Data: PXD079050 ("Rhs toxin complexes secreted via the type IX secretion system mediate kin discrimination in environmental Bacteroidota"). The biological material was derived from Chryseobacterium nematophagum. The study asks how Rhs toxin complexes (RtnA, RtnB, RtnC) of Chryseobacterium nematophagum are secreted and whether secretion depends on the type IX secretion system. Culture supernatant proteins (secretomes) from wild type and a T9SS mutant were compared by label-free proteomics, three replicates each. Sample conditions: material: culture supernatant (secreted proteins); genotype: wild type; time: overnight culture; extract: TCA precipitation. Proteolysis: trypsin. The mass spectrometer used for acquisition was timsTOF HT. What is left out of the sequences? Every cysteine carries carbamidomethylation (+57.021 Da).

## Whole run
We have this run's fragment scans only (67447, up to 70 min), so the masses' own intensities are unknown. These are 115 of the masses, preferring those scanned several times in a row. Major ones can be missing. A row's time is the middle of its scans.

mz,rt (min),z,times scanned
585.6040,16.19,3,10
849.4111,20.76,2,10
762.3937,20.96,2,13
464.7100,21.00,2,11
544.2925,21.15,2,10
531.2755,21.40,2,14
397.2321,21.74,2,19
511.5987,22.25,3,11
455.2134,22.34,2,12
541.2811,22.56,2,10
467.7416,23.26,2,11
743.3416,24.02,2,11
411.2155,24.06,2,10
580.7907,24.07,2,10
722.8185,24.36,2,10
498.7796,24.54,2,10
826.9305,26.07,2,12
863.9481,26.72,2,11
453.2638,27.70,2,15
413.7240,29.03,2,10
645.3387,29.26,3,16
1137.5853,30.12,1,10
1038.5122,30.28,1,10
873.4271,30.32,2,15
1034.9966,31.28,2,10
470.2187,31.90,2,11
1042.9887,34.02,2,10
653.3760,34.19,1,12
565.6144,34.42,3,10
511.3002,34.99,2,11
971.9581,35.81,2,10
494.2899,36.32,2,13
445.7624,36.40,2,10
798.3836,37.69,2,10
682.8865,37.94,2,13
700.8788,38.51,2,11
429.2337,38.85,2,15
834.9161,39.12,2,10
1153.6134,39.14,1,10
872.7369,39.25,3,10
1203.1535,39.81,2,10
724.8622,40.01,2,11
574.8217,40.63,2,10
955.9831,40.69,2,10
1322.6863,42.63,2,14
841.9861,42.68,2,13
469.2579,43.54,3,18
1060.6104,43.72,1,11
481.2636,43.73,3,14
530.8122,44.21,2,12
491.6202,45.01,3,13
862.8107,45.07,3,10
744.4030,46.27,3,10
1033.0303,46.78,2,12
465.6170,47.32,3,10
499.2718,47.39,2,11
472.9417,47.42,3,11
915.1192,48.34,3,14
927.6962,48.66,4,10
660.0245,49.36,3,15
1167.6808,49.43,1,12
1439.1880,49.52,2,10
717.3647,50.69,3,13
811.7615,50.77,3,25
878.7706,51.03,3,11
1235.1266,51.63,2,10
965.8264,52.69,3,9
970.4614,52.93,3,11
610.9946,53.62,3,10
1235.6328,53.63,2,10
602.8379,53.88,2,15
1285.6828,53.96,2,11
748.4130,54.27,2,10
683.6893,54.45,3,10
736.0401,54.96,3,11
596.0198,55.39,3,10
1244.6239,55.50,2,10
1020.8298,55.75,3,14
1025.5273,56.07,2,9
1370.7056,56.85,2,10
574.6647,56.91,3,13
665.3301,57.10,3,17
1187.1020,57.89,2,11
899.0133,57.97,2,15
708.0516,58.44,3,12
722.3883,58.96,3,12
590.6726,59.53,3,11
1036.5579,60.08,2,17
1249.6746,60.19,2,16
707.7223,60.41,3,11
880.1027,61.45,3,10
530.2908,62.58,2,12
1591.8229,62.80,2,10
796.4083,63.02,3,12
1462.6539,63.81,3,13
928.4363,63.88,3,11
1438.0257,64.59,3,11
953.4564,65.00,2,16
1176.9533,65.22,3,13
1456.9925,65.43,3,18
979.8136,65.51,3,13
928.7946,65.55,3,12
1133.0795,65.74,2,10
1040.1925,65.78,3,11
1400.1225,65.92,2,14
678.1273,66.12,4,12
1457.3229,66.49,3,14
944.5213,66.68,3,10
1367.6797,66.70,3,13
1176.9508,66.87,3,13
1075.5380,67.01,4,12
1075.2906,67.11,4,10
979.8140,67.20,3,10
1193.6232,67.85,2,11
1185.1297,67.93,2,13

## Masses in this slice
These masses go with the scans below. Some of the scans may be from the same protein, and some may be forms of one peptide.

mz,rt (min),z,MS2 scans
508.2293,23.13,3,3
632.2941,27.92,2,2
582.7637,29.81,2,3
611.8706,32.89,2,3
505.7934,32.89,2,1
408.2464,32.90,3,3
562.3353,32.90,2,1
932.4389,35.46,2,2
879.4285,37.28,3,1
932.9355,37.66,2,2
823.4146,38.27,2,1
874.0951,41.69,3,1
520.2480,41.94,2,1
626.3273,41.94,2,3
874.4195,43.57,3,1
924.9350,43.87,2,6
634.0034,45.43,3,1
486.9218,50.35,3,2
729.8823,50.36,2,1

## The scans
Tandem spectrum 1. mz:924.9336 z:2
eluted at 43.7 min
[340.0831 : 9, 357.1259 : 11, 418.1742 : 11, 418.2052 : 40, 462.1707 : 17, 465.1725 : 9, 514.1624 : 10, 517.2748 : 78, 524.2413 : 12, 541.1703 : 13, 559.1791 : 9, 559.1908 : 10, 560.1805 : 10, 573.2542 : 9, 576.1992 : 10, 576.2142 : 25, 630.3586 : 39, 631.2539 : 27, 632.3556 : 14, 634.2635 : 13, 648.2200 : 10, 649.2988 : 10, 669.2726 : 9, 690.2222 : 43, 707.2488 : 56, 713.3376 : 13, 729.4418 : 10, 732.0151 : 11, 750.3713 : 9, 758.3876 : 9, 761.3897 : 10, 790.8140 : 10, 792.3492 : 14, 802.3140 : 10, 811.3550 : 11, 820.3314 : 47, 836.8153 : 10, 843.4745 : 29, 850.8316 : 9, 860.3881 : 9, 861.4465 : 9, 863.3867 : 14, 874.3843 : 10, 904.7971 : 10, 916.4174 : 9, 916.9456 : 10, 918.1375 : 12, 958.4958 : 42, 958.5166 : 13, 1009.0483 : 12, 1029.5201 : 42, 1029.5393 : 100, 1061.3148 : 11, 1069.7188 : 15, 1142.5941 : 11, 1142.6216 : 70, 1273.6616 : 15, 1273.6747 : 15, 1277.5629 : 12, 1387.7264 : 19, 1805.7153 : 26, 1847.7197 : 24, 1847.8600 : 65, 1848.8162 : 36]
Best candidate: SDMQNMIAN(deam)NVIVENR
ID confidence: 0.98
Source protein: RHS repeat-associated core domain-containing protein (D1632_15395, A0A3M7L9P9)
Fragment assignments:
* 418.2052 = y_3
* 517.2748 = y_4
* 630.3586 = y_5
* 843.4745 = y_7
* 958.4958 = y_8
* 1029.5393 = y_9
* 1142.6216 = y_10
* 1273.6616 = y_11
* 1387.7264 = y_12
* 758.3876 = y_13²⁺
* 462.1707 = b_4
* 576.2142 = b_5
* 707.2488 = b_6
* 820.3314 = b_7
* 559.1791 = b_5-NH3
* 690.2222 = b_6-NH3
* 802.3140 = b_7-H2O
* 916.4174 = parent-NH3²⁺

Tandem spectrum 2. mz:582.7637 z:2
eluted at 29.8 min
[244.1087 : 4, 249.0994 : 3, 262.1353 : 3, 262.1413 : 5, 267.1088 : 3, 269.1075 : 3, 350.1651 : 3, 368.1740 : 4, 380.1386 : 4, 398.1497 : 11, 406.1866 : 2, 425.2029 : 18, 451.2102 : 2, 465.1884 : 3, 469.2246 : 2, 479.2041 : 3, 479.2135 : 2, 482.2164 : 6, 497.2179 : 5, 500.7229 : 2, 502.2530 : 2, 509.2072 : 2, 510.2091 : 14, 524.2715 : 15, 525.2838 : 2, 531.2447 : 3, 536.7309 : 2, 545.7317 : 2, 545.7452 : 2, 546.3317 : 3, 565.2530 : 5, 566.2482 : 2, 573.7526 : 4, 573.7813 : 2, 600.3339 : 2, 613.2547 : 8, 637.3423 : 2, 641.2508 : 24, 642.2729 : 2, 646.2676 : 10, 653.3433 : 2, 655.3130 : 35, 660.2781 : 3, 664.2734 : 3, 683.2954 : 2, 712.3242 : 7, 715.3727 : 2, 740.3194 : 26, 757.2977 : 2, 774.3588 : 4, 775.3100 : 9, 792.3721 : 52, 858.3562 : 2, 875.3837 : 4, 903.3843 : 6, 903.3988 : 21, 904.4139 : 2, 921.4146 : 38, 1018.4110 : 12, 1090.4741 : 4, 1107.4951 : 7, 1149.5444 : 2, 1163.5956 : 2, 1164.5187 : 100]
Best candidate: GWEHMVYDK
ID confidence: 0.99
Source protein: RHS repeat-associated core domain-containing protein (D1632_15395, A0A3M7L9P9)
Fragment assignments:
* 262.1413 = y_2
* 425.2029 = y_3
* 524.2715 = y_4
* 655.3130 = y_5
* 792.3721 = y_6
* 921.4146 = y_7
* 1107.4951 = y_8
* 244.1087 = b_2
* 510.2091 = b_4
* 641.2508 = b_5
* 740.3194 = b_6
* 903.3843 = b_7
* 1018.4110 = b_8
* 774.3588 = y_6-H2O
* 903.3988 = y_7-H2O
* 1090.4741 = y_8-NH3
* 482.2164 = a_4
* 613.2547 = a_5
* 712.3242 = a_6
* 875.3837 = a_7
* 573.7526 = parent-H2O²⁺
* 1164.5187 = parent
* 249.0994 = int EH-H2O
* 267.1088 = int EH
* 269.1075 = int HM
* 368.1740 = int HMV
* 380.1386 = int EHM-H2O
* 398.1497 = int EHM
* 497.2179 = int EHMV
* 509.2072 = int MVYD

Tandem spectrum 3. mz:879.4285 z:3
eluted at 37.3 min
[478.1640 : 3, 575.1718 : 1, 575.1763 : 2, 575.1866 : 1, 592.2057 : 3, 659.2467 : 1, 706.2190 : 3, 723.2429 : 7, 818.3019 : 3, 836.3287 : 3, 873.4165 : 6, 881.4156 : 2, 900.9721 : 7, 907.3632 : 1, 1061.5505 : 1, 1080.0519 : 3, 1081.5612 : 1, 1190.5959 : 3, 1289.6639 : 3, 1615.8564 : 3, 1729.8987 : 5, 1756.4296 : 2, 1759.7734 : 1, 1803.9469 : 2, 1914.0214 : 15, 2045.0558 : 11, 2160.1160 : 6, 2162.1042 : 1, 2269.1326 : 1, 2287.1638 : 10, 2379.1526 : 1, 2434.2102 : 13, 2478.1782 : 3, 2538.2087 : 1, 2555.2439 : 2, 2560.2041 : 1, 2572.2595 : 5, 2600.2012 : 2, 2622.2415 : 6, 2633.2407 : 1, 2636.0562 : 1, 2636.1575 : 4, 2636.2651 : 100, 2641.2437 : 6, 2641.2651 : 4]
Best candidate: SDM(ox)QNMIANNVIVENRNPQGFTK
ID confidence: 0.99
Source protein: RHS repeat-associated core domain-containing protein (D1632_15395, A0A3M7L9P9)
Fragment assignments:
* 1061.5505 = y_9
* 1190.5959 = y_10
* 1289.6639 = y_11
* 1615.8564 = y_14
* 1729.8987 = y_15
* 900.9721 = y_16²⁺
* 1914.0214 = y_17
* 2045.0558 = y_18
* 1080.0519 = y_19²⁺
* 2287.1638 = y_20
* 2434.2102 = y_21
* 478.1640 = b_4
* 592.2057 = b_5
* 723.2429 = b_6
* 836.3287 = b_7
* 907.3632 = b_8
* 2269.1326 = y_20-H2O
* 575.1763 = b_5-NH3
* 659.2467 = b_6-CH4SO
* 706.2190 = b_6-NH3
* 873.4165 = parent-H2O³⁺
* 2636.2651 = parent

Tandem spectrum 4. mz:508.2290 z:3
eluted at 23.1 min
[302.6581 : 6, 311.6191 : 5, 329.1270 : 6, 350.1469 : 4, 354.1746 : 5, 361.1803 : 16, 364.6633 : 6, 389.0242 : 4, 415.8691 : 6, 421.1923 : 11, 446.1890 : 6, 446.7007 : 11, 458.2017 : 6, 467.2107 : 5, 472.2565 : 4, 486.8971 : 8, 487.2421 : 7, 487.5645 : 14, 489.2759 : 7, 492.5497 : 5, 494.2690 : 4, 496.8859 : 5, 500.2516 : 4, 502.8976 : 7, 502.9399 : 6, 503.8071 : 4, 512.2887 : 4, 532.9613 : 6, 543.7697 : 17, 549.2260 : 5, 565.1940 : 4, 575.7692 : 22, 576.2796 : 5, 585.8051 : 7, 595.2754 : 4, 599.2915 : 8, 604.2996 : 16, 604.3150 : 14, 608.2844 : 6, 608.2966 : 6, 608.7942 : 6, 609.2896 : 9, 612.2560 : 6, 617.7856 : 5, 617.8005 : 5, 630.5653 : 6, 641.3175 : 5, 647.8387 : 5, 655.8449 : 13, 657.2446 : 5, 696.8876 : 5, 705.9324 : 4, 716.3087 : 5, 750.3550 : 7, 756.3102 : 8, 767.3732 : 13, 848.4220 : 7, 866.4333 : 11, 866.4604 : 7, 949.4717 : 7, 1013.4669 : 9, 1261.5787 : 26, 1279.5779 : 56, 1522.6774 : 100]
Best candidate: GWEHM(ox)VYDKADR
ID confidence: 0.99
Source protein: RHS repeat-associated core domain-containing protein (D1632_15395, A0A3M7L9P9)
Fragment assignments:
* 361.1803 = y_3
* 489.2759 = y_4
* 604.2996 = y_5
* 302.6581 = y_5²⁺
* 767.3732 = y_6
* 866.4333 = y_7
* 1013.4669 = y_8
* 575.7692 = y_9²⁺
* 1279.5779 = y_10
* 657.2446 = b_5
* 329.1270 = b_5²⁺
* 756.3102 = b_6
* 472.2565 = y_4-NH3
* 750.3550 = y_6-NH3
* 848.4220 = y_7-H2O
* 949.4717 = y_8-CH4SO
* 543.7697 = y_9-CH4SO²⁺
* 1261.5787 = y_10-H2O
* 486.8971 = parent-CH4SO³⁺
* 1522.6774 = parent

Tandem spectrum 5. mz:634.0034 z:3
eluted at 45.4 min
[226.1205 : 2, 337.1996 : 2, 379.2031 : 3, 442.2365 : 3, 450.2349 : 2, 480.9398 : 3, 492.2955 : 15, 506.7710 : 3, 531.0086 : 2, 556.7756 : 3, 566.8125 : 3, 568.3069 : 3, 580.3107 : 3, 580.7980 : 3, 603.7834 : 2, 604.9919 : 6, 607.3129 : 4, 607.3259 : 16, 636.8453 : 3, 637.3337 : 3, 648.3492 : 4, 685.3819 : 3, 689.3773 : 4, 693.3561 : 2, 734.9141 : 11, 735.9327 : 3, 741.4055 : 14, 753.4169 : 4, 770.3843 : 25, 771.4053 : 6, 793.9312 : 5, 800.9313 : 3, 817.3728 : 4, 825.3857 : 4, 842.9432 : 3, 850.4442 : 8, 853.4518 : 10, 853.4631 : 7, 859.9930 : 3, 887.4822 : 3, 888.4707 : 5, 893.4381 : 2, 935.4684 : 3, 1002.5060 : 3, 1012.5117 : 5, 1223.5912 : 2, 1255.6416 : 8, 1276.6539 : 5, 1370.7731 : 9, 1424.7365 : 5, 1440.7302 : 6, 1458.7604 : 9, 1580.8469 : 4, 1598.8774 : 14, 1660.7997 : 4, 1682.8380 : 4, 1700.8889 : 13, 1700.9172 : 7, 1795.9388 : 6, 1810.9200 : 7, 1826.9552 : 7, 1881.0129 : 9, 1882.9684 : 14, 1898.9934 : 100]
Best candidate: AQNKWLFNKYDLFGR
ID confidence: 0.99
Source protein: RHS repeat-associated core domain-containing protein (D1632_15395, A0A3M7L9P9)
Fragment assignments:
* 379.2031 = y_3
* 492.2955 = y_4
* 607.3259 = y_5
* 770.3843 = y_6
* 1012.5117 = y_8
* 506.7710 = y_8²⁺
* 636.8453 = y_10²⁺
* 1458.7604 = y_11
* 793.9312 = y_12²⁺
* 1700.8889 = y_13
* 442.2365 = b_4
* 741.4055 = b_6
* 888.4707 = b_7
* 1002.5060 = b_8
* 1255.6416 = y_10-NH3
* 1440.7302 = y_11-H2O
* 1810.9200 = y_14-H2O
* 1276.6539 = b_10-NH3

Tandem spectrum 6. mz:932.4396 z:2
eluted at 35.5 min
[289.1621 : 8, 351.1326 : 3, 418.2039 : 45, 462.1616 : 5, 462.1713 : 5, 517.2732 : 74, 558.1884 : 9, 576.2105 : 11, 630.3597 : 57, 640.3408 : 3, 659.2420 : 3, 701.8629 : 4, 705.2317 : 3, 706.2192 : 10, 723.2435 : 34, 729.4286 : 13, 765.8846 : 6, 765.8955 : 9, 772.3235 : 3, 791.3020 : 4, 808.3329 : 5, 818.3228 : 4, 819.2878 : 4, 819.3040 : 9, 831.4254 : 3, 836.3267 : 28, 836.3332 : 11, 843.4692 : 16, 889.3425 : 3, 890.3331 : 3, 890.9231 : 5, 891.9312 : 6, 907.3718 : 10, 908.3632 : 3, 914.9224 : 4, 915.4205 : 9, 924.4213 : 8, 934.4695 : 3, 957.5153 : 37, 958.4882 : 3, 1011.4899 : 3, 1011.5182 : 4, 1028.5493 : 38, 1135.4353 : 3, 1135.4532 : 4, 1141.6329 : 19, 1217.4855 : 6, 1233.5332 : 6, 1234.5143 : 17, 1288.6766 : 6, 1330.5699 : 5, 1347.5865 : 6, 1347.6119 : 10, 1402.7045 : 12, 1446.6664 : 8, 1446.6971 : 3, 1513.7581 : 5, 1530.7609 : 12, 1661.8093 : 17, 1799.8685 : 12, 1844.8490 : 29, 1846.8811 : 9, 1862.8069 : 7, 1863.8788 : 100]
Compared with scan 3, this peptide measures about 772.40 Da lighter. Shared peaks include scan 3's b_6, b_7 and b_8. Moved by the same mass: that scan's y_10 to 418.2039 (y_3 here), y_11 to 517.2732 (y_4 here), y_14 to 843.4692 (y_7 here), y_15 to 957.5153 (y_8 here), y_17 to 1141.6329 (y_10 here).
Best candidate: SDMQNM(ox)IANNVIVENR
ID confidence: 0.99
Source protein: RHS repeat-associated core domain-containing protein (D1632_15395, A0A3M7L9P9)
Fragment assignments:
* 289.1621 = y_2
* 418.2039 = y_3
* 517.2732 = y_4
* 630.3597 = y_5
* 729.4286 = y_6
* 843.4692 = y_7
* 957.5153 = y_8
* 1028.5493 = y_9
* 1141.6329 = y_10
* 1288.6766 = y_11
* 1402.7045 = y_12
* 701.8629 = y_12²⁺
* 1530.7609 = y_13
* 765.8846 = y_13²⁺
* 1661.8093 = y_14
* 462.1616 = b_4
* 576.2105 = b_5
* 723.2435 = b_6
* 836.3267 = b_7
* 907.3718 = b_8
* 1135.4532 = b_10
* 1234.5143 = b_11
* 1347.6119 = b_12
* 1446.6664 = b_13
* 1011.5182 = y_9-NH3
* 1513.7581 = y_13-NH3
* 558.1884 = b_5-H2O
* 659.2420 = b_6-CH4SO
* 705.2317 = b_6-H2O
* 706.2192 = b_6-NH3
* 818.3228 = b_7-H2O
* 819.3040 = b_7-NH3
* 889.3425 = b_8-H2O
* 890.3331 = b_8-NH3
* 1217.4855 = b_11-NH3
* 1330.5699 = b_12-NH3
* 808.3329 = a_7
* 1863.8788 = parent

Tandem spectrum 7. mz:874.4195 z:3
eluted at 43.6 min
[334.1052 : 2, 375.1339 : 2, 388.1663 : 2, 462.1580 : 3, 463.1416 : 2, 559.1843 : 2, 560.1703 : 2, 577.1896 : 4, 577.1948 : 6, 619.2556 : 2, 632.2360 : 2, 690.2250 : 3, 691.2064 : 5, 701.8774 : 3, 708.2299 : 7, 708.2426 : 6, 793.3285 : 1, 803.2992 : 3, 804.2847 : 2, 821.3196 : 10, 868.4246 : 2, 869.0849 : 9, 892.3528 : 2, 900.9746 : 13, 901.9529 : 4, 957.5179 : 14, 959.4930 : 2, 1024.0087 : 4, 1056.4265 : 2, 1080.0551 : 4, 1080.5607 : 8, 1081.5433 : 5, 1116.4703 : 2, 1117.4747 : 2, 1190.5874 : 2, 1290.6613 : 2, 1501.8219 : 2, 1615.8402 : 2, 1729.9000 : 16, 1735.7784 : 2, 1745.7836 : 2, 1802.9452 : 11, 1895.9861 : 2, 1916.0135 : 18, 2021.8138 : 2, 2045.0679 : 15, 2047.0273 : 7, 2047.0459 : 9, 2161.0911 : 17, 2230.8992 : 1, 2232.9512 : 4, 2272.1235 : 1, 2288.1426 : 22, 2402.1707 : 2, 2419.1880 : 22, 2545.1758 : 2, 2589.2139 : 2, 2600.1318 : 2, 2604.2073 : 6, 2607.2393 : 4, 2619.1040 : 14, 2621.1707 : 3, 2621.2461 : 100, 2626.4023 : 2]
Against scan 3, this peptide measures about 15.03 Da lighter. The peaks in common include that scan's y_10, y_14, y_15, y_16²⁺, y_18 and y_19²⁺. Moved by the same mass: scan 3's b_4 to 463.1416, b_6 to 708.2299, b_7 to 821.3196, b_8 to 892.3528, y_21 to 2419.1880.
Best candidate: SDMQ(deam)NMIANNVIVENRNPQGFTK
ID confidence: 0.75
Alternatives: SDMQN(deam)MIANNVIVENRNPQGFTK - 0.25
These differ only in where the modification sits.
Source protein: RHS repeat-associated core domain-containing protein (D1632_15395, A0A3M7L9P9)
Fragment assignments (top candidate):
* 1190.5874 = y_10
* 701.8774 = y_12²⁺
* 1501.8219 = y_13
* 1615.8402 = y_14
* 1729.9000 = y_15
* 900.9746 = y_16²⁺
* 957.5179 = y_17²⁺
* 2045.0679 = y_18
* 1080.0551 = y_19²⁺
* 2288.1426 = y_20
* 2419.1880 = y_21
* 334.1052 = b_3
* 463.1416 = b_4
* 577.1948 = b_5
* 708.2299 = b_6
* 821.3196 = b_7
* 892.3528 = b_8
* 1895.9861 = y_17-H2O
* 2402.1707 = y_21-NH3
* 559.1843 = b_5-H2O
* 560.1703 = b_5-NH3
* 690.2250 = b_6-H2O
* 691.2064 = b_6-NH3
* 803.2992 = b_7-H2O
* 804.2847 = b_7-NH3
* 868.4246 = parent-H2O³⁺
* 2621.2461 = parent
* 375.1339 = int MQ(deam)N
* 1080.5607 = y_19²⁺ iso1

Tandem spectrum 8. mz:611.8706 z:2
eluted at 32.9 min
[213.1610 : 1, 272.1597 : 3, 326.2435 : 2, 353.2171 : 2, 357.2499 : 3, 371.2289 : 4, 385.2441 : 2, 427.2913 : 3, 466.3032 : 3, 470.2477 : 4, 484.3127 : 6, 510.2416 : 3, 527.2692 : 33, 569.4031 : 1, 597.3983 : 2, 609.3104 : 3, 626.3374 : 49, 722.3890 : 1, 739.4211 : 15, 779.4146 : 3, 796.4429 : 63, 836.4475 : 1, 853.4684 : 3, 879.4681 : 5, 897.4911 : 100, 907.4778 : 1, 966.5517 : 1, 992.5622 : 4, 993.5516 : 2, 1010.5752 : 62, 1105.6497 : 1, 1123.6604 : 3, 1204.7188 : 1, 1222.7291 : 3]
Best candidate: VIITGIVGGTHR
ID confidence: 0.99
Source protein: RHS repeat-associated core domain-containing protein (D1632_15395, A0A3M7L9P9)
Fragment assignments:
* 470.2477 = y_4
* 527.2692 = y_5
* 626.3374 = y_6
* 739.4211 = y_7
* 796.4429 = y_8
* 897.4911 = y_9
* 1010.5752 = y_10
* 1123.6604 = y_11
* 213.1610 = b_2
* 326.2435 = b_3
* 427.2913 = b_4
* 484.3127 = b_5
* 597.3983 = b_6
* 510.2416 = y_5-NH3
* 609.3104 = y_6-NH3
* 722.3890 = y_7-NH3
* 779.4146 = y_8-NH3
* 992.5622 = y_10-H2O
* 993.5516 = y_10-NH3
* 1105.6497 = y_11-H2O
* 466.3032 = b_5-H2O
* 569.4031 = a_6
* 1222.7291 = parent
* 272.1597 = int ITG
* 371.2289 = int TGIV
* 385.2441 = int IITG

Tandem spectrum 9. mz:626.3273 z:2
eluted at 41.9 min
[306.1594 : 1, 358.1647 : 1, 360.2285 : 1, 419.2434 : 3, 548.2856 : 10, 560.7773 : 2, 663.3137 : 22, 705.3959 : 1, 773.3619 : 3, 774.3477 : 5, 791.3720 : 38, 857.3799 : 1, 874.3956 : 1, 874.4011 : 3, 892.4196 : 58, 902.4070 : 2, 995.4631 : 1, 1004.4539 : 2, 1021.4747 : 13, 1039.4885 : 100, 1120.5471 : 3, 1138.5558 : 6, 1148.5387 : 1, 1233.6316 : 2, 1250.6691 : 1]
Best candidate: LVFTQDELMR
ID confidence: 0.99
Source protein: RHS repeat-associated core domain-containing protein (D1632_15395, A0A3M7L9P9)
Fragment assignments:
* 306.1594 = y_2
* 419.2434 = y_3
* 548.2856 = y_4
* 663.3137 = y_5
* 791.3720 = y_6
* 892.4196 = y_7
* 1039.4885 = y_8
* 1138.5558 = y_9
* 360.2285 = b_3
* 773.3619 = y_6-H2O
* 774.3477 = y_6-NH3
* 874.4011 = y_7-H2O
* 1021.4747 = y_8-H2O
* 1120.5471 = y_9-H2O
* 560.7773 = y_9-H2O²⁺

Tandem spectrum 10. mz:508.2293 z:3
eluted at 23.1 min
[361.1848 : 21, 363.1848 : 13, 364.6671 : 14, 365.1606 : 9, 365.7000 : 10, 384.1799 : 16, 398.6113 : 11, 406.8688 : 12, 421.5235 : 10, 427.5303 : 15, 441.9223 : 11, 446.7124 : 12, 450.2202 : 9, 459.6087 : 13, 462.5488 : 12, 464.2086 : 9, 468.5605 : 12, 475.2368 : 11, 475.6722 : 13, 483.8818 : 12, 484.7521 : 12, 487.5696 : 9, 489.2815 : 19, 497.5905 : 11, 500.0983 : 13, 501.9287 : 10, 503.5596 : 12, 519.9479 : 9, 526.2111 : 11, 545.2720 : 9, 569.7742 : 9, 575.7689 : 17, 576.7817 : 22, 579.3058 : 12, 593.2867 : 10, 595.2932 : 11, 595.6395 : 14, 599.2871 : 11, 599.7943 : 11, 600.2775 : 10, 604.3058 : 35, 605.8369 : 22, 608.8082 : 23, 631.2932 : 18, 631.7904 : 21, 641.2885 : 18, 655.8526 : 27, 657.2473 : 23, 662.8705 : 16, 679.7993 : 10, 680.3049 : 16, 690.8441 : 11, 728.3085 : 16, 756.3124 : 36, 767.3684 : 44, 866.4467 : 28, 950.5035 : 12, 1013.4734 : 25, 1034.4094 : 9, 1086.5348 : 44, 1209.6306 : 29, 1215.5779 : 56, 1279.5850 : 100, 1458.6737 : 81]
Same precursor as scan 4 and at about the same time. Recurring here: scan 4's y_3, y_4, y_5, y_6, y_7, y_8, y_9²⁺ and y_10.
Best candidate: GWEHM(ox)VYDKADR
ID confidence: 0.99
Source protein: RHS repeat-associated core domain-containing protein (D1632_15395, A0A3M7L9P9)
Fragment assignments:
* 361.1848 = y_3
* 489.2815 = y_4
* 604.3058 = y_5
* 767.3684 = y_6
* 866.4467 = y_7
* 1013.4734 = y_8
* 575.7689 = y_9²⁺
* 1279.5850 = y_10
* 657.2473 = b_5
* 756.3124 = b_6
* 1034.4094 = b_8
* 1086.5348 = y_9-CH4SO
* 1215.5779 = y_10-CH4SO
* 631.2932 = y_10-H2O²⁺
* 631.7904 = y_10-H2O²⁺ iso1

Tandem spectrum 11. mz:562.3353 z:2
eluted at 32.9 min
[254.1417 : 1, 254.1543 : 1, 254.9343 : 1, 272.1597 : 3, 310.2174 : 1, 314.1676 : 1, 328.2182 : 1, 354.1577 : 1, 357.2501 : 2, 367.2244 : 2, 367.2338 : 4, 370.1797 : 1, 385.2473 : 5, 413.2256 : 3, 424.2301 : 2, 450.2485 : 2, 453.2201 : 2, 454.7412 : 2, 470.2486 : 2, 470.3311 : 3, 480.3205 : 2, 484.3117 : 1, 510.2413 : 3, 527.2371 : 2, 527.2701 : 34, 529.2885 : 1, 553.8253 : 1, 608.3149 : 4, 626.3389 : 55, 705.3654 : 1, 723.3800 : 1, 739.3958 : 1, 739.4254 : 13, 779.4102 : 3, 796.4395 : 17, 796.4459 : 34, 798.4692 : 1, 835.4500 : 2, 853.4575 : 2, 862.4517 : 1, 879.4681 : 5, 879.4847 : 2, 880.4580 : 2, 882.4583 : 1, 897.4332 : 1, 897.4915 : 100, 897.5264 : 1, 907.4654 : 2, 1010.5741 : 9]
Compared with scan 8, the neutral mass is about 99.07 Da lighter. Recurring here: that scan's y_4, y_5, y_6, y_7, y_8, y_9 and y_10. Shifted by that mass: scan 8's b_4 to 328.2182 (b_3 here), b_5 to 385.2473 (b_4 here).
Best candidate: IITGIVGGTHR
ID confidence: 0.99
Source protein: RHS repeat-associated core domain-containing protein (D1632_15395, A0A3M7L9P9)
Fragment assignments:
* 413.2256 = y_3
* 470.2486 = y_4
* 527.2701 = y_5
* 626.3389 = y_6
* 739.4254 = y_7
* 796.4395 = y_8
* 897.4915 = y_9
* 1010.5741 = y_10
* 328.2182 = b_3
* 385.2473 = b_4
* 453.2201 = y_4-NH3
* 510.2413 = y_5-NH3
* 779.4102 = y_8-NH3
* 879.4847 = y_9-H2O
* 880.4580 = y_9-NH3
* 310.2174 = b_3-H2O
* 367.2338 = b_4-H2O
* 480.3205 = b_5-H2O
* 357.2501 = a_4
* 553.8253 = parent-NH3²⁺
* 272.1597 = int ITG

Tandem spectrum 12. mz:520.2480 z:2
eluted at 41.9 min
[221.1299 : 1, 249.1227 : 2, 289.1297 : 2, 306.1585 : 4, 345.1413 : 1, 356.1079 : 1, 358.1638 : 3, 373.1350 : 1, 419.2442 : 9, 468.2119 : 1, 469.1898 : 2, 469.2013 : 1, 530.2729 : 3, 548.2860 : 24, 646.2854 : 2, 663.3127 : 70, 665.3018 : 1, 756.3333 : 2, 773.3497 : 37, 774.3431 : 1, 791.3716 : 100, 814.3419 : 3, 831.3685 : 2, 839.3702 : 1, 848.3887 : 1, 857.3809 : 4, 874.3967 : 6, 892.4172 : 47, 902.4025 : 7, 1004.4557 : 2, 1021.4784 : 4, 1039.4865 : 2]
Against scan 9, this peptide measures about 212.16 Da lighter. Shared peaks include that scan's y_2, y_3, y_4, y_5, y_6 and y_7.
Best candidate: FTQDELMR
ID confidence: 0.99
Source protein: RHS repeat-associated core domain-containing protein (D1632_15395, A0A3M7L9P9)
Fragment assignments:
* 306.1585 = y_2
* 419.2442 = y_3
* 548.2860 = y_4
* 663.3127 = y_5
* 791.3716 = y_6
* 892.4172 = y_7
* 249.1227 = b_2
* 289.1297 = y_2-NH3
* 530.2729 = y_4-H2O
* 646.2854 = y_5-NH3
* 774.3431 = y_6-NH3
* 221.1299 = a_2
* 1039.4865 = parent
* 345.1413 = int TQD
* 358.1638 = int DEL
* 373.1350 = int QDE

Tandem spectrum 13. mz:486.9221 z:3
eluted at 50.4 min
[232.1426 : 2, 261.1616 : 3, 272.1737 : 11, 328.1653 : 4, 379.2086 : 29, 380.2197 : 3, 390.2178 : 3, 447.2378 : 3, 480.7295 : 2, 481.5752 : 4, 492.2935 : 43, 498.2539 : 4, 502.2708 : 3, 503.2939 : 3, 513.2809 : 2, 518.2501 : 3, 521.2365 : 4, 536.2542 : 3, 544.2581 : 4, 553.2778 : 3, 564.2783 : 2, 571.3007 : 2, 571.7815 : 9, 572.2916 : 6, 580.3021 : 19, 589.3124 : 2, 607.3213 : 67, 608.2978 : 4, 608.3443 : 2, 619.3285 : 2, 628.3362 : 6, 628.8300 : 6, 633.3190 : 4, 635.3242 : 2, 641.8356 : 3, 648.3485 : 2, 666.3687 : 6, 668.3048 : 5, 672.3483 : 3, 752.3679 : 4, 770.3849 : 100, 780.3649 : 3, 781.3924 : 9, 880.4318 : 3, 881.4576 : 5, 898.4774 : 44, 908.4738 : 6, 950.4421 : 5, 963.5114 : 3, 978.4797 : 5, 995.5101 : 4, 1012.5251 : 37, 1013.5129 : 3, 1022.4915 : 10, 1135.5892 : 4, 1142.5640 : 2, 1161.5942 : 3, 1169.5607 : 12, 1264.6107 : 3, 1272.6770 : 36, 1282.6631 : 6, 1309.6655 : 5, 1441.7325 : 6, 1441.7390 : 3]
Compared with scan 5, the neutral mass is about 441.24 Da lighter. Recurring here: that scan's y_3, y_4, y_5, y_6 and y_8. Moved by the same mass: scan 5's b_7 to 447.2378 (b_3 here).
Best candidate: WLFNKYDLFGR
ID confidence: 0.99
Source protein: RHS repeat-associated core domain-containing protein (D1632_15395, A0A3M7L9P9)
Fragment assignments:
* 232.1426 = y_2
* 379.2086 = y_3
* 492.2935 = y_4
* 607.3213 = y_5
* 770.3849 = y_6
* 898.4774 = y_7
* 1012.5251 = y_8
* 580.3021 = y_9²⁺
* 1272.6770 = y_10
* 447.2378 = b_3
* 589.3124 = y_5-H2O
* 752.3679 = y_6-H2O
* 881.4576 = y_7-NH3
* 995.5101 = y_8-NH3
* 498.2539 = y_8-NH3²⁺
* 1142.5640 = y_9-NH3
* 571.3007 = y_9-H2O²⁺
* 571.7815 = y_9-NH3²⁺
* 628.3362 = y_10-NH3²⁺
* 544.2581 = b_4-NH3
* 672.3483 = b_5-NH3
* 950.4421 = b_7-NH3
* 272.1737 = a_2
* 261.1616 = int LF
* 390.2178 = int FNK
* 521.2365 = int NKYD
* 553.2778 = int FNKY

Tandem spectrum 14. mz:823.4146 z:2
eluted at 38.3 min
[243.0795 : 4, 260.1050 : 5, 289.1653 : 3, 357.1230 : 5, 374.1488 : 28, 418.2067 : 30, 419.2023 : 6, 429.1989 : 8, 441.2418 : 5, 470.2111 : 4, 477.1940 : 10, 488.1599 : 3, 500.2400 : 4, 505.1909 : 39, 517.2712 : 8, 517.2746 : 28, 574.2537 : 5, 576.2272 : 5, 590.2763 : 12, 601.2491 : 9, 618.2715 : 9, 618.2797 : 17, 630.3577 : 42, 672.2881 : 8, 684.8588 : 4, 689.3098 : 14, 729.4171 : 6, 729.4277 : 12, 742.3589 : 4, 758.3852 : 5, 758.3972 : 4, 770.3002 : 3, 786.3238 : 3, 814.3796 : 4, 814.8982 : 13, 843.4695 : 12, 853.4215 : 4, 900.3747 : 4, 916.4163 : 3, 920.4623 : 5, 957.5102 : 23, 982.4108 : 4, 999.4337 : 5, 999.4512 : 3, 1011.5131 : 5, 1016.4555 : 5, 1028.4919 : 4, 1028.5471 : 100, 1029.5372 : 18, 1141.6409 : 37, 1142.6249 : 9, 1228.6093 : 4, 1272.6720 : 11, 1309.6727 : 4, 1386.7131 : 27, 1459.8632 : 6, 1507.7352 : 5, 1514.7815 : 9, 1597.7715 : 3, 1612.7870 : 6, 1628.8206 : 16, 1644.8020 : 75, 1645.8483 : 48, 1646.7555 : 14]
Against scan 1, this peptide measures about 203.04 Da lighter. Shared peaks include that scan's y_3, y_4, y_5 and y_7.
Best candidate: MQNMIANNVIVENR
ID confidence: 0.99
Source protein: RHS repeat-associated core domain-containing protein (D1632_15395, A0A3M7L9P9)
Fragment assignments:
* 289.1653 = y_2
* 418.2067 = y_3
* 517.2712 = y_4
* 630.3577 = y_5
* 729.4277 = y_6
* 843.4695 = y_7
* 957.5102 = y_8
* 1028.5471 = y_9
* 1141.6409 = y_10
* 1272.6720 = y_11
* 1386.7131 = y_12
* 1514.7815 = y_13
* 260.1050 = b_2
* 374.1488 = b_3
* 505.1909 = b_4
* 618.2715 = b_5
* 689.3098 = b_6
* 1016.4555 = b_9
* 1228.6093 = b_11
* 500.2400 = y_4-NH3
* 1011.5131 = y_9-NH3
* 684.8588 = y_12-H2O²⁺
* 243.0795 = b_2-NH3
* 357.1230 = b_3-NH3
* 488.1599 = b_4-NH3
* 601.2491 = b_5-NH3
* 672.2881 = b_6-NH3
* 786.3238 = b_7-NH3
* 900.3747 = b_8-NH3
* 999.4337 = b_9-NH3
* 477.1940 = a_4
* 590.2763 = a_5
* 814.8982 = parent-NH3²⁺
* 441.2418 = int NNVI

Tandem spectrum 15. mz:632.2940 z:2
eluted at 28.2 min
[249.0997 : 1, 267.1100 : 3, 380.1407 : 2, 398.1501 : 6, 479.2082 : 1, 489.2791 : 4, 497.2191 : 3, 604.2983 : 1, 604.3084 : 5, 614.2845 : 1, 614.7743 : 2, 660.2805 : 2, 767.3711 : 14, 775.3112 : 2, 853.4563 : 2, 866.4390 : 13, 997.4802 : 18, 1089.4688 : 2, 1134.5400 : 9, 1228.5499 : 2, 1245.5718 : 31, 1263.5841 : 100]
Compared with scan 4, this peptide measures about 259.09 Da lighter. Recurring here: scan 4's y_4, y_5, y_6 and y_7. Shifted by that mass: scan 4's b_5 to 398.1501 (b_3 here), b_6 to 497.2191 (b_4 here).
Best candidate: EHMVYDKADR
ID confidence: 0.99
Source protein: RHS repeat-associated core domain-containing protein (D1632_15395, A0A3M7L9P9)
Fragment assignments:
* 489.2791 = y_4
* 604.3084 = y_5
* 767.3711 = y_6
* 866.4390 = y_7
* 997.4802 = y_8
* 1134.5400 = y_9
* 267.1100 = b_2
* 398.1501 = b_3
* 497.2191 = b_4
* 660.2805 = b_5
* 775.3112 = b_6
* 1089.4688 = b_9
* 249.0997 = b_2-H2O
* 380.1407 = b_3-H2O
* 479.2082 = b_4-H2O
* 1263.5841 = parent

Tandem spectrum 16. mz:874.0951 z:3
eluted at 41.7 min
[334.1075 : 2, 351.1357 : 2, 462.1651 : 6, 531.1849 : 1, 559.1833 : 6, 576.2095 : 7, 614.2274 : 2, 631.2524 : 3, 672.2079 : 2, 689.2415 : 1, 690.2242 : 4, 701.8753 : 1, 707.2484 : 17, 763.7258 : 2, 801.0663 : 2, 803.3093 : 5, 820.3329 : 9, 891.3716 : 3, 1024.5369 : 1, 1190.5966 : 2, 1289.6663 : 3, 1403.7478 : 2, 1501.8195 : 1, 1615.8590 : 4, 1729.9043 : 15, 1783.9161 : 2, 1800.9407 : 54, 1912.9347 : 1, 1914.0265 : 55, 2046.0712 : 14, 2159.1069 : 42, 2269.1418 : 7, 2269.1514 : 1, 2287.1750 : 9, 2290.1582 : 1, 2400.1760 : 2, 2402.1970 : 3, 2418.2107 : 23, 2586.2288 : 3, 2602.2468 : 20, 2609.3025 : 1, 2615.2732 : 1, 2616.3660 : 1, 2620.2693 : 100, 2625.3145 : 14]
Compared with scan 3, this peptide measures about 16.00 Da lighter. The peaks in common include scan 3's y_10, y_11, y_14, y_15, y_17 and y_20. Moved by the same mass: scan 3's b_4 to 462.1651, b_5 to 576.2095, b_6 to 707.2484, b_7 to 820.3329, b_8 to 891.3716.
Best candidate: SDMQNMIANNVIVENRNPQGFTK
ID confidence: 0.99
Source protein: RHS repeat-associated core domain-containing protein (D1632_15395, A0A3M7L9P9)
Fragment assignments:
* 1190.5966 = y_10
* 1289.6663 = y_11
* 701.8753 = y_12²⁺
* 1501.8195 = y_13
* 1615.8590 = y_14
* 1729.9043 = y_15
* 1800.9407 = y_16
* 1914.0265 = y_17
* 2159.1069 = y_19
* 2287.1750 = y_20
* 2418.2107 = y_21
* 334.1075 = b_3
* 462.1651 = b_4
* 576.2095 = b_5
* 707.2484 = b_6
* 820.3329 = b_7
* 891.3716 = b_8
* 1783.9161 = y_16-NH3
* 2269.1514 = y_20-H2O
* 2400.1760 = y_21-H2O
* 559.1833 = b_5-NH3
* 689.2415 = b_6-H2O
* 690.2242 = b_6-NH3
* 803.3093 = b_7-NH3
* 2620.2693 = parent

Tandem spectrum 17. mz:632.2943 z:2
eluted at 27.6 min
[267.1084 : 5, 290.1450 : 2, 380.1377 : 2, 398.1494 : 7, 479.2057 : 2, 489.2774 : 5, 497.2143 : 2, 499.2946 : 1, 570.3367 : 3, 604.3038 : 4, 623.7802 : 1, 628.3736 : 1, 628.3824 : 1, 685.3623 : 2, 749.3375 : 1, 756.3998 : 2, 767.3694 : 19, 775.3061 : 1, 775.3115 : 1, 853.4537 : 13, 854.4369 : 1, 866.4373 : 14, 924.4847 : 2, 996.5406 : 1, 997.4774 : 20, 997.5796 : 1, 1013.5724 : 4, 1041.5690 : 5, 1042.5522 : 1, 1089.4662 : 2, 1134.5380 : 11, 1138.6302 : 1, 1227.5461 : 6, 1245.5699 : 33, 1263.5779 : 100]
Same precursor as scan 15. The peaks in common include that scan's b_6, b_9, y_4, y_5, y_6, y_7, y_8 and y_9.
Best candidate: EHMVYDKADR
ID confidence: 0.99
Source protein: RHS repeat-associated core domain-containing protein (D1632_15395, A0A3M7L9P9)
Fragment assignments:
* 290.1450 = y_2
* 489.2774 = y_4
* 604.3038 = y_5
* 767.3694 = y_6
* 866.4373 = y_7
* 997.4774 = y_8
* 1134.5380 = y_9
* 267.1084 = b_2
* 398.1494 = b_3
* 497.2143 = b_4
* 775.3061 = b_6
* 1089.4662 = b_9
* 380.1377 = b_3-H2O
* 479.2057 = b_4-H2O
* 623.7802 = parent-NH3²⁺
* 1263.5779 = parent

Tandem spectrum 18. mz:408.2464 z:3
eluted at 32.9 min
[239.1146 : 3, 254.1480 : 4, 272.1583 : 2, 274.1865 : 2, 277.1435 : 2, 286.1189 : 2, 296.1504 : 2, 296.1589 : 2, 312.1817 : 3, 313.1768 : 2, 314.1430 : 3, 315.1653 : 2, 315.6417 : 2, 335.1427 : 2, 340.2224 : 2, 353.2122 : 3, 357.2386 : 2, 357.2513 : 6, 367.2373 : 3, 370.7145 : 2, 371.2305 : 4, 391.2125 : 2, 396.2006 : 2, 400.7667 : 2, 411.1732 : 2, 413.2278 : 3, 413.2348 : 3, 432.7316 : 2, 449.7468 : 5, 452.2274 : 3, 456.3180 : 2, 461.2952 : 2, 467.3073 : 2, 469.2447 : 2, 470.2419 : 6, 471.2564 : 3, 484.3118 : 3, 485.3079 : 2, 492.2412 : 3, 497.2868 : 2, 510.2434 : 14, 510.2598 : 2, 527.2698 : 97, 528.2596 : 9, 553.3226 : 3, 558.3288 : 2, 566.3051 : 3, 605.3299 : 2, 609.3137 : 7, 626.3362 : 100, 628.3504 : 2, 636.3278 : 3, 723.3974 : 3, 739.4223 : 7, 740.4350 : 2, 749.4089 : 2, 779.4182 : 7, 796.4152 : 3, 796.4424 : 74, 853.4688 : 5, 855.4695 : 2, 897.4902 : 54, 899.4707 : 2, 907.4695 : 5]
The same neutral mass as scan 8, at another charge and at about the same time. Recurring here: scan 8's b_5, y_4, y_5, y_6, y_7, y_8 and y_9.
Best candidate: VIITGIVGGTHR
ID confidence: 0.99
Source protein: RHS repeat-associated core domain-containing protein (D1632_15395, A0A3M7L9P9)
Fragment assignments:
* 312.1817 = y_2
* 413.2278 = y_3
* 470.2419 = y_4
* 527.2698 = y_5
* 626.3362 = y_6
* 739.4223 = y_7
* 796.4424 = y_8
* 897.4902 = y_9
* 484.3118 = b_5
* 396.2006 = y_3-NH3
* 510.2434 = y_5-NH3
* 609.3137 = y_6-NH3
* 779.4182 = y_8-NH3
* 553.3226 = y_11-H2O²⁺
* 456.3180 = a_5
* 239.1146 = int TH
* 254.1480 = int ITG-H2O
* 272.1583 = int ITG
* 315.1653 = int VGGT
* 371.2305 = int TGIV

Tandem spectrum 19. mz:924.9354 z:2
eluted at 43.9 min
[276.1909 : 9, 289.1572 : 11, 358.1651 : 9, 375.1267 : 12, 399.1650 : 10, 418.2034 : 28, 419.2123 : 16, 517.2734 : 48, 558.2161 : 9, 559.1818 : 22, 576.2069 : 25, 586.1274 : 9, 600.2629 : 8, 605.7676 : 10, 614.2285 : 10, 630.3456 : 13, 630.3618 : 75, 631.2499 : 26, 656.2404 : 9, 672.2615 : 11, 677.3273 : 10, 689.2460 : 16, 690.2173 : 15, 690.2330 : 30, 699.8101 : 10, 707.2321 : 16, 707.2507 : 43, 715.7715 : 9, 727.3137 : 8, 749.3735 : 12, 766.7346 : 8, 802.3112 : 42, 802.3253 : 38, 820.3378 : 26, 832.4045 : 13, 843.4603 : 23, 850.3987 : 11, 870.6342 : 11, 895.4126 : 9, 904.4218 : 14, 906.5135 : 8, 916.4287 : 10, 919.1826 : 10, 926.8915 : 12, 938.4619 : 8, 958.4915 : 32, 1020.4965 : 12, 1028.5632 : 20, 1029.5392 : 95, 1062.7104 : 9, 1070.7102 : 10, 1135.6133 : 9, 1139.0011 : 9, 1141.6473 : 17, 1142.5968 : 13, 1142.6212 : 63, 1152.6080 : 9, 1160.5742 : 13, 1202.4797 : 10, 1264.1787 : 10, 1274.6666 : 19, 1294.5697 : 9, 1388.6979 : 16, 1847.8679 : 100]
The same precursor as scan 1 and at about the same time. Recurring here: that scan's b_7, y_3, y_4, y_5, y_7, y_8, y_9 and y_10.
Best candidate: SDMQNMIAN(deam)NVIVENR
ID confidence: 0.98
Source protein: RHS repeat-associated core domain-containing protein (D1632_15395, A0A3M7L9P9)
Fragment assignments:
* 289.1572 = y_2
* 418.2034 = y_3
* 517.2734 = y_4
* 630.3618 = y_5
* 843.4603 = y_7
* 958.4915 = y_8
* 1029.5392 = y_9
* 1142.6212 = y_10
* 576.2069 = b_5
* 707.2507 = b_6
* 820.3378 = b_7
* 749.3735 = y_13-H2O²⁺
* 559.1818 = b_5-NH3
* 689.2460 = b_6-H2O
* 690.2173 = b_6-NH3
* 802.3253 = b_7-H2O
* 1202.4797 = b_11-NH3
* 916.4287 = parent-NH3²⁺

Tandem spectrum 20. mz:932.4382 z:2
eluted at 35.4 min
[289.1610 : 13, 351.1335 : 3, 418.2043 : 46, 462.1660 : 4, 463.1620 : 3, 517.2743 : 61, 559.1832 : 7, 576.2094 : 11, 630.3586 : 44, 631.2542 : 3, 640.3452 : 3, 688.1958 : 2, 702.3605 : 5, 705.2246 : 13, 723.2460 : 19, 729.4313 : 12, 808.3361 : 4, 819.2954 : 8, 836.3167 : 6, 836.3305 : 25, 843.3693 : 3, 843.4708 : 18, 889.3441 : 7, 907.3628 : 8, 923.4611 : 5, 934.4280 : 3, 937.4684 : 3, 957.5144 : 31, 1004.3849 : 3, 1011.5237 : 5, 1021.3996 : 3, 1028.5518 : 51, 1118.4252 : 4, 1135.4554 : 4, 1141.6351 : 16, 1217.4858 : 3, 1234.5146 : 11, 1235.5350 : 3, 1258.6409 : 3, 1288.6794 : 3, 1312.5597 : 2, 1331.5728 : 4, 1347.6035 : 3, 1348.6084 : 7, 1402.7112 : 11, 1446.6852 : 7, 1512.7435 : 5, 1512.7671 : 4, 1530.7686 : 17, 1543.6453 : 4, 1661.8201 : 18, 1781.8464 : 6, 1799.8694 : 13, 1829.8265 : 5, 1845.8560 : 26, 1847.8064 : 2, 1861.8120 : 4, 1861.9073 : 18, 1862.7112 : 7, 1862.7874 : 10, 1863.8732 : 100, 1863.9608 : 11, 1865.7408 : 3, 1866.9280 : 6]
The same precursor as scan 6 and at about the same time. The peaks in common include scan 6's y_7, y_8, y_9, y_10, y_11, y_12, y_13 and y_14.
Best candidate: SDMQNM(ox)IANNVIVENR
ID confidence: 0.99
Source protein: RHS repeat-associated core domain-containing protein (D1632_15395, A0A3M7L9P9)
Fragment assignments:
* 289.1610 = y_2
* 418.2043 = y_3
* 517.2743 = y_4
* 630.3586 = y_5
* 729.4313 = y_6
* 843.4708 = y_7
* 957.5144 = y_8
* 1028.5518 = y_9
* 1141.6351 = y_10
* 1288.6794 = y_11
* 1402.7112 = y_12
* 1530.7686 = y_13
* 1661.8201 = y_14
* 462.1660 = b_4
* 576.2094 = b_5
* 723.2460 = b_6
* 836.3305 = b_7
* 907.3628 = b_8
* 1021.3996 = b_9
* 1135.4554 = b_10
* 1234.5146 = b_11
* 1347.6035 = b_12
* 1446.6852 = b_13
* 1011.5237 = y_9-NH3
* 1512.7671 = y_13-H2O
* 559.1832 = b_5-NH3
* 705.2246 = b_6-H2O
* 819.2954 = b_7-NH3
* 843.3693 = b_8-CH4SO
* 889.3441 = b_8-H2O
* 1004.3849 = b_9-NH3
* 1118.4252 = b_10-NH3
* 1217.4858 = b_11-NH3
* 808.3361 = a_7
* 1863.8732 = parent

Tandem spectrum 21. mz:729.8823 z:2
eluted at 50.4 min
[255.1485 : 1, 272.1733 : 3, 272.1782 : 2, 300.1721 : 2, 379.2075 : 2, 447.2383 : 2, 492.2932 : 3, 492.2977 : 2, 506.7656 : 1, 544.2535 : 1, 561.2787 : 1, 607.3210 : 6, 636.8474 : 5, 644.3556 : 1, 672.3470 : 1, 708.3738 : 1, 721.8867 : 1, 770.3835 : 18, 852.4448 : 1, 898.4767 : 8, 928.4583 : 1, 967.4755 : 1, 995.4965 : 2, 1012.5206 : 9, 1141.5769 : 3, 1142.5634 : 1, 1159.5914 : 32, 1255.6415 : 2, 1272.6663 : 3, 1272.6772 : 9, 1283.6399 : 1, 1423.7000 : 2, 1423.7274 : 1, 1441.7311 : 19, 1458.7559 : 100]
Same neutral mass as scan 13, in a different charge state and at about the same time. Recurring here: scan 13's b_3, y_3, y_4, y_5, y_6, y_7, y_8 and y_10.
Best candidate: WLFNKYDLFGR
ID confidence: 0.99
Source protein: RHS repeat-associated core domain-containing protein (D1632_15395, A0A3M7L9P9)
Fragment assignments:
* 379.2075 = y_3
* 492.2932 = y_4
* 607.3210 = y_5
* 770.3835 = y_6
* 898.4767 = y_7
* 1012.5206 = y_8
* 506.7656 = y_8²⁺
* 1159.5914 = y_9
* 1272.6772 = y_10
* 636.8474 = y_10²⁺
* 300.1721 = b_2
* 447.2383 = b_3
* 561.2787 = b_4
* 852.4448 = b_6
* 967.4755 = b_7
* 995.4965 = y_8-NH3
* 1141.5769 = y_9-H2O
* 1142.5634 = y_9-NH3
* 1255.6415 = y_10-NH3
* 544.2535 = b_4-NH3
* 672.3470 = b_5-NH3
* 272.1782 = a_2
* 1458.7559 = parent

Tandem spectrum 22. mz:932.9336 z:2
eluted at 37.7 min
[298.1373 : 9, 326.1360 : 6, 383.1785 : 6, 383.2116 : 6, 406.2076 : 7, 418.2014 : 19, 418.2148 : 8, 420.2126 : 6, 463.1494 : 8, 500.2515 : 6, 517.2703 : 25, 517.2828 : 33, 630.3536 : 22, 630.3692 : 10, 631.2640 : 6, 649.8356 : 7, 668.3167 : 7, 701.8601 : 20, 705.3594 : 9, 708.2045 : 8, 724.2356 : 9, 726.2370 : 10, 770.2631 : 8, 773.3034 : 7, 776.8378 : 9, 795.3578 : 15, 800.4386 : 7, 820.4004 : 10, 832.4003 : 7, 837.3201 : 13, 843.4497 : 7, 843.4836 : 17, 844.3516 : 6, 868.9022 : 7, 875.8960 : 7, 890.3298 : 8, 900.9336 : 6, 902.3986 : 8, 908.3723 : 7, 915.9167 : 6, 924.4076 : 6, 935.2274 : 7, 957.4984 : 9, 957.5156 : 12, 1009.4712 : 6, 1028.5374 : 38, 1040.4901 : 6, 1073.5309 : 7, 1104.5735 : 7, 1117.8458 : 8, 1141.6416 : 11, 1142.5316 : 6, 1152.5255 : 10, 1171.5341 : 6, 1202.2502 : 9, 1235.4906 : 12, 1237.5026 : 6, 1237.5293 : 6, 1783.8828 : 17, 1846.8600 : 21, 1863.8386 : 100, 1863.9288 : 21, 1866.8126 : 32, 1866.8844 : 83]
Relative to scan 6, this peptide measures about 0.99 Da heavier. The peaks in common include scan 6's y_3, y_4, y_5, y_7, y_8, y_9, y_10 and y_12²⁺. Moved by the same mass: that scan's b_4 to 463.1494, b_6 to 724.2356, b_7 to 837.3201, b_11 to 1235.4906.
Best candidate: SDMQ(deam)NM(ox)IANNVIVENR
ID confidence: 0.95
Source protein: RHS repeat-associated core domain-containing protein (D1632_15395, A0A3M7L9P9)
Fragment assignments:
* 418.2014 = y_3
* 517.2703 = y_4
* 630.3536 = y_5
* 843.4836 = y_7
* 957.5156 = y_8
* 1028.5374 = y_9
* 1141.6416 = y_10
* 701.8601 = y_12²⁺
* 463.1494 = b_4
* 724.2356 = b_6
* 837.3201 = b_7
* 1235.4906 = b_11
* 500.2515 = y_4-NH3
* 844.3516 = b_8-CH4SO
* 890.3298 = b_8-H2O
* 900.9336 = parent-CH4SO²⁺
* 924.4076 = parent-NH3²⁺

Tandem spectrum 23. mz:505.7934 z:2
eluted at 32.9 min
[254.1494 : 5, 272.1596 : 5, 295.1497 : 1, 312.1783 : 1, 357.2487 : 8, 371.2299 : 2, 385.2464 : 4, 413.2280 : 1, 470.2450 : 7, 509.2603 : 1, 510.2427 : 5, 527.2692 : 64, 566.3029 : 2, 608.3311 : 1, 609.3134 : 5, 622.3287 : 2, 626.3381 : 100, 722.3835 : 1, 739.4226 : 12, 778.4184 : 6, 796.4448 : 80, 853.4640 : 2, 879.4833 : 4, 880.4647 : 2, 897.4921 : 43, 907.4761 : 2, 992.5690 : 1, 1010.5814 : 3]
Relative to scan 11, the neutral mass is about 113.08 Da lighter. Shared peaks include that scan's y_3, y_4, y_5, y_6, y_7, y_8 and y_9. Moved by the same mass: scan 11's b_4 to 272.1596 (b_3 here).
Best candidate: ITGIVGGTHR
ID confidence: 0.99
Source protein: RHS repeat-associated core domain-containing protein (D1632_15395, A0A3M7L9P9)
Fragment assignments:
* 312.1783 = y_2
* 413.2280 = y_3
* 470.2450 = y_4
* 527.2692 = y_5
* 626.3381 = y_6
* 739.4226 = y_7
* 796.4448 = y_8
* 897.4921 = y_9
* 272.1596 = b_3
* 385.2464 = b_4
* 295.1497 = y_2-NH3
* 509.2603 = y_5-H2O
* 510.2427 = y_5-NH3
* 608.3311 = y_6-H2O
* 609.3134 = y_6-NH3
* 879.4833 = y_9-H2O
* 880.4647 = y_9-NH3
* 254.1494 = b_3-H2O
* 357.2487 = a_4
* 1010.5814 = parent
* 371.2299 = int TGIV

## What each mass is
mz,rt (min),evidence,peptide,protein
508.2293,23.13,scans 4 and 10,GWEHM(ox)VYDKADR,RHS repeat-associated core domain-containing protein (A0A3M7L9P9)
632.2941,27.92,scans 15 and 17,EHMVYDKADR,RHS repeat-associated core domain-containing protein (A0A3M7L9P9)
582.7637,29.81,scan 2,GWEHMVYDK,RHS repeat-associated core domain-containing protein (A0A3M7L9P9)
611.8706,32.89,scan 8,VIITGIVGGTHR,RHS repeat-associated core domain-containing protein (A0A3M7L9P9)
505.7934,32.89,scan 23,ITGIVGGTHR,RHS repeat-associated core domain-containing protein (A0A3M7L9P9)
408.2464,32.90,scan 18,VIITGIVGGTHR,RHS repeat-associated core domain-containing protein (A0A3M7L9P9)
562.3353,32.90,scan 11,IITGIVGGTHR,RHS repeat-associated core domain-containing protein (A0A3M7L9P9)
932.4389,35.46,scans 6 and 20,SDMQNM(ox)IANNVIVENR,RHS repeat-associated core domain-containing protein (A0A3M7L9P9)
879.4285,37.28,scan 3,SDM(ox)QNMIANNVIVENRNPQGFTK,RHS repeat-associated core domain-containing protein (A0A3M7L9P9)
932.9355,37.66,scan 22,SDMQ(deam)NM(ox)IANNVIVENR,RHS repeat-associated core domain-containing protein (A0A3M7L9P9)
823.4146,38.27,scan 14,MQNMIANNVIVENR,RHS repeat-associated core domain-containing protein (A0A3M7L9P9)
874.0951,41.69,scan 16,SDMQNMIANNVIVENRNPQGFTK,RHS repeat-associated core domain-containing protein (A0A3M7L9P9)
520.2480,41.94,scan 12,FTQDELMR,RHS repeat-associated core domain-containing protein (A0A3M7L9P9)
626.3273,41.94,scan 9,LVFTQDELMR,RHS repeat-associated core domain-containing protein (A0A3M7L9P9)
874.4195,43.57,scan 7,SDMQ(deam)NMIANNVIVENRNPQGFTK (site uncertain),RHS repeat-associated core domain-containing protein (A0A3M7L9P9)
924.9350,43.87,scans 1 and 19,SDMQNMIAN(deam)NVIVENR,RHS repeat-associated core domain-containing protein (A0A3M7L9P9)
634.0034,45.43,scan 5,AQNKWLFNKYDLFGR,RHS repeat-associated core domain-containing protein (A0A3M7L9P9)
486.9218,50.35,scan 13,WLFNKYDLFGR,RHS repeat-associated core domain-containing protein (A0A3M7L9P9)
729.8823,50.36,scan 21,WLFNKYDLFGR,RHS repeat-associated core domain-containing protein (A0A3M7L9P9)

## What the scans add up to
- Scans 1, 2, 3, 4, 5, 6, 7, 8, 9, 10, 11, 12, 13, 14, 15, 16, 17, 18, 19, 20, 21, 22 and 23: 13 peptides of RHS repeat-associated core domain-containing protein (D1632_15395, A0A3M7L9P9). These scans cover residues 282-353 of its 1097 residues.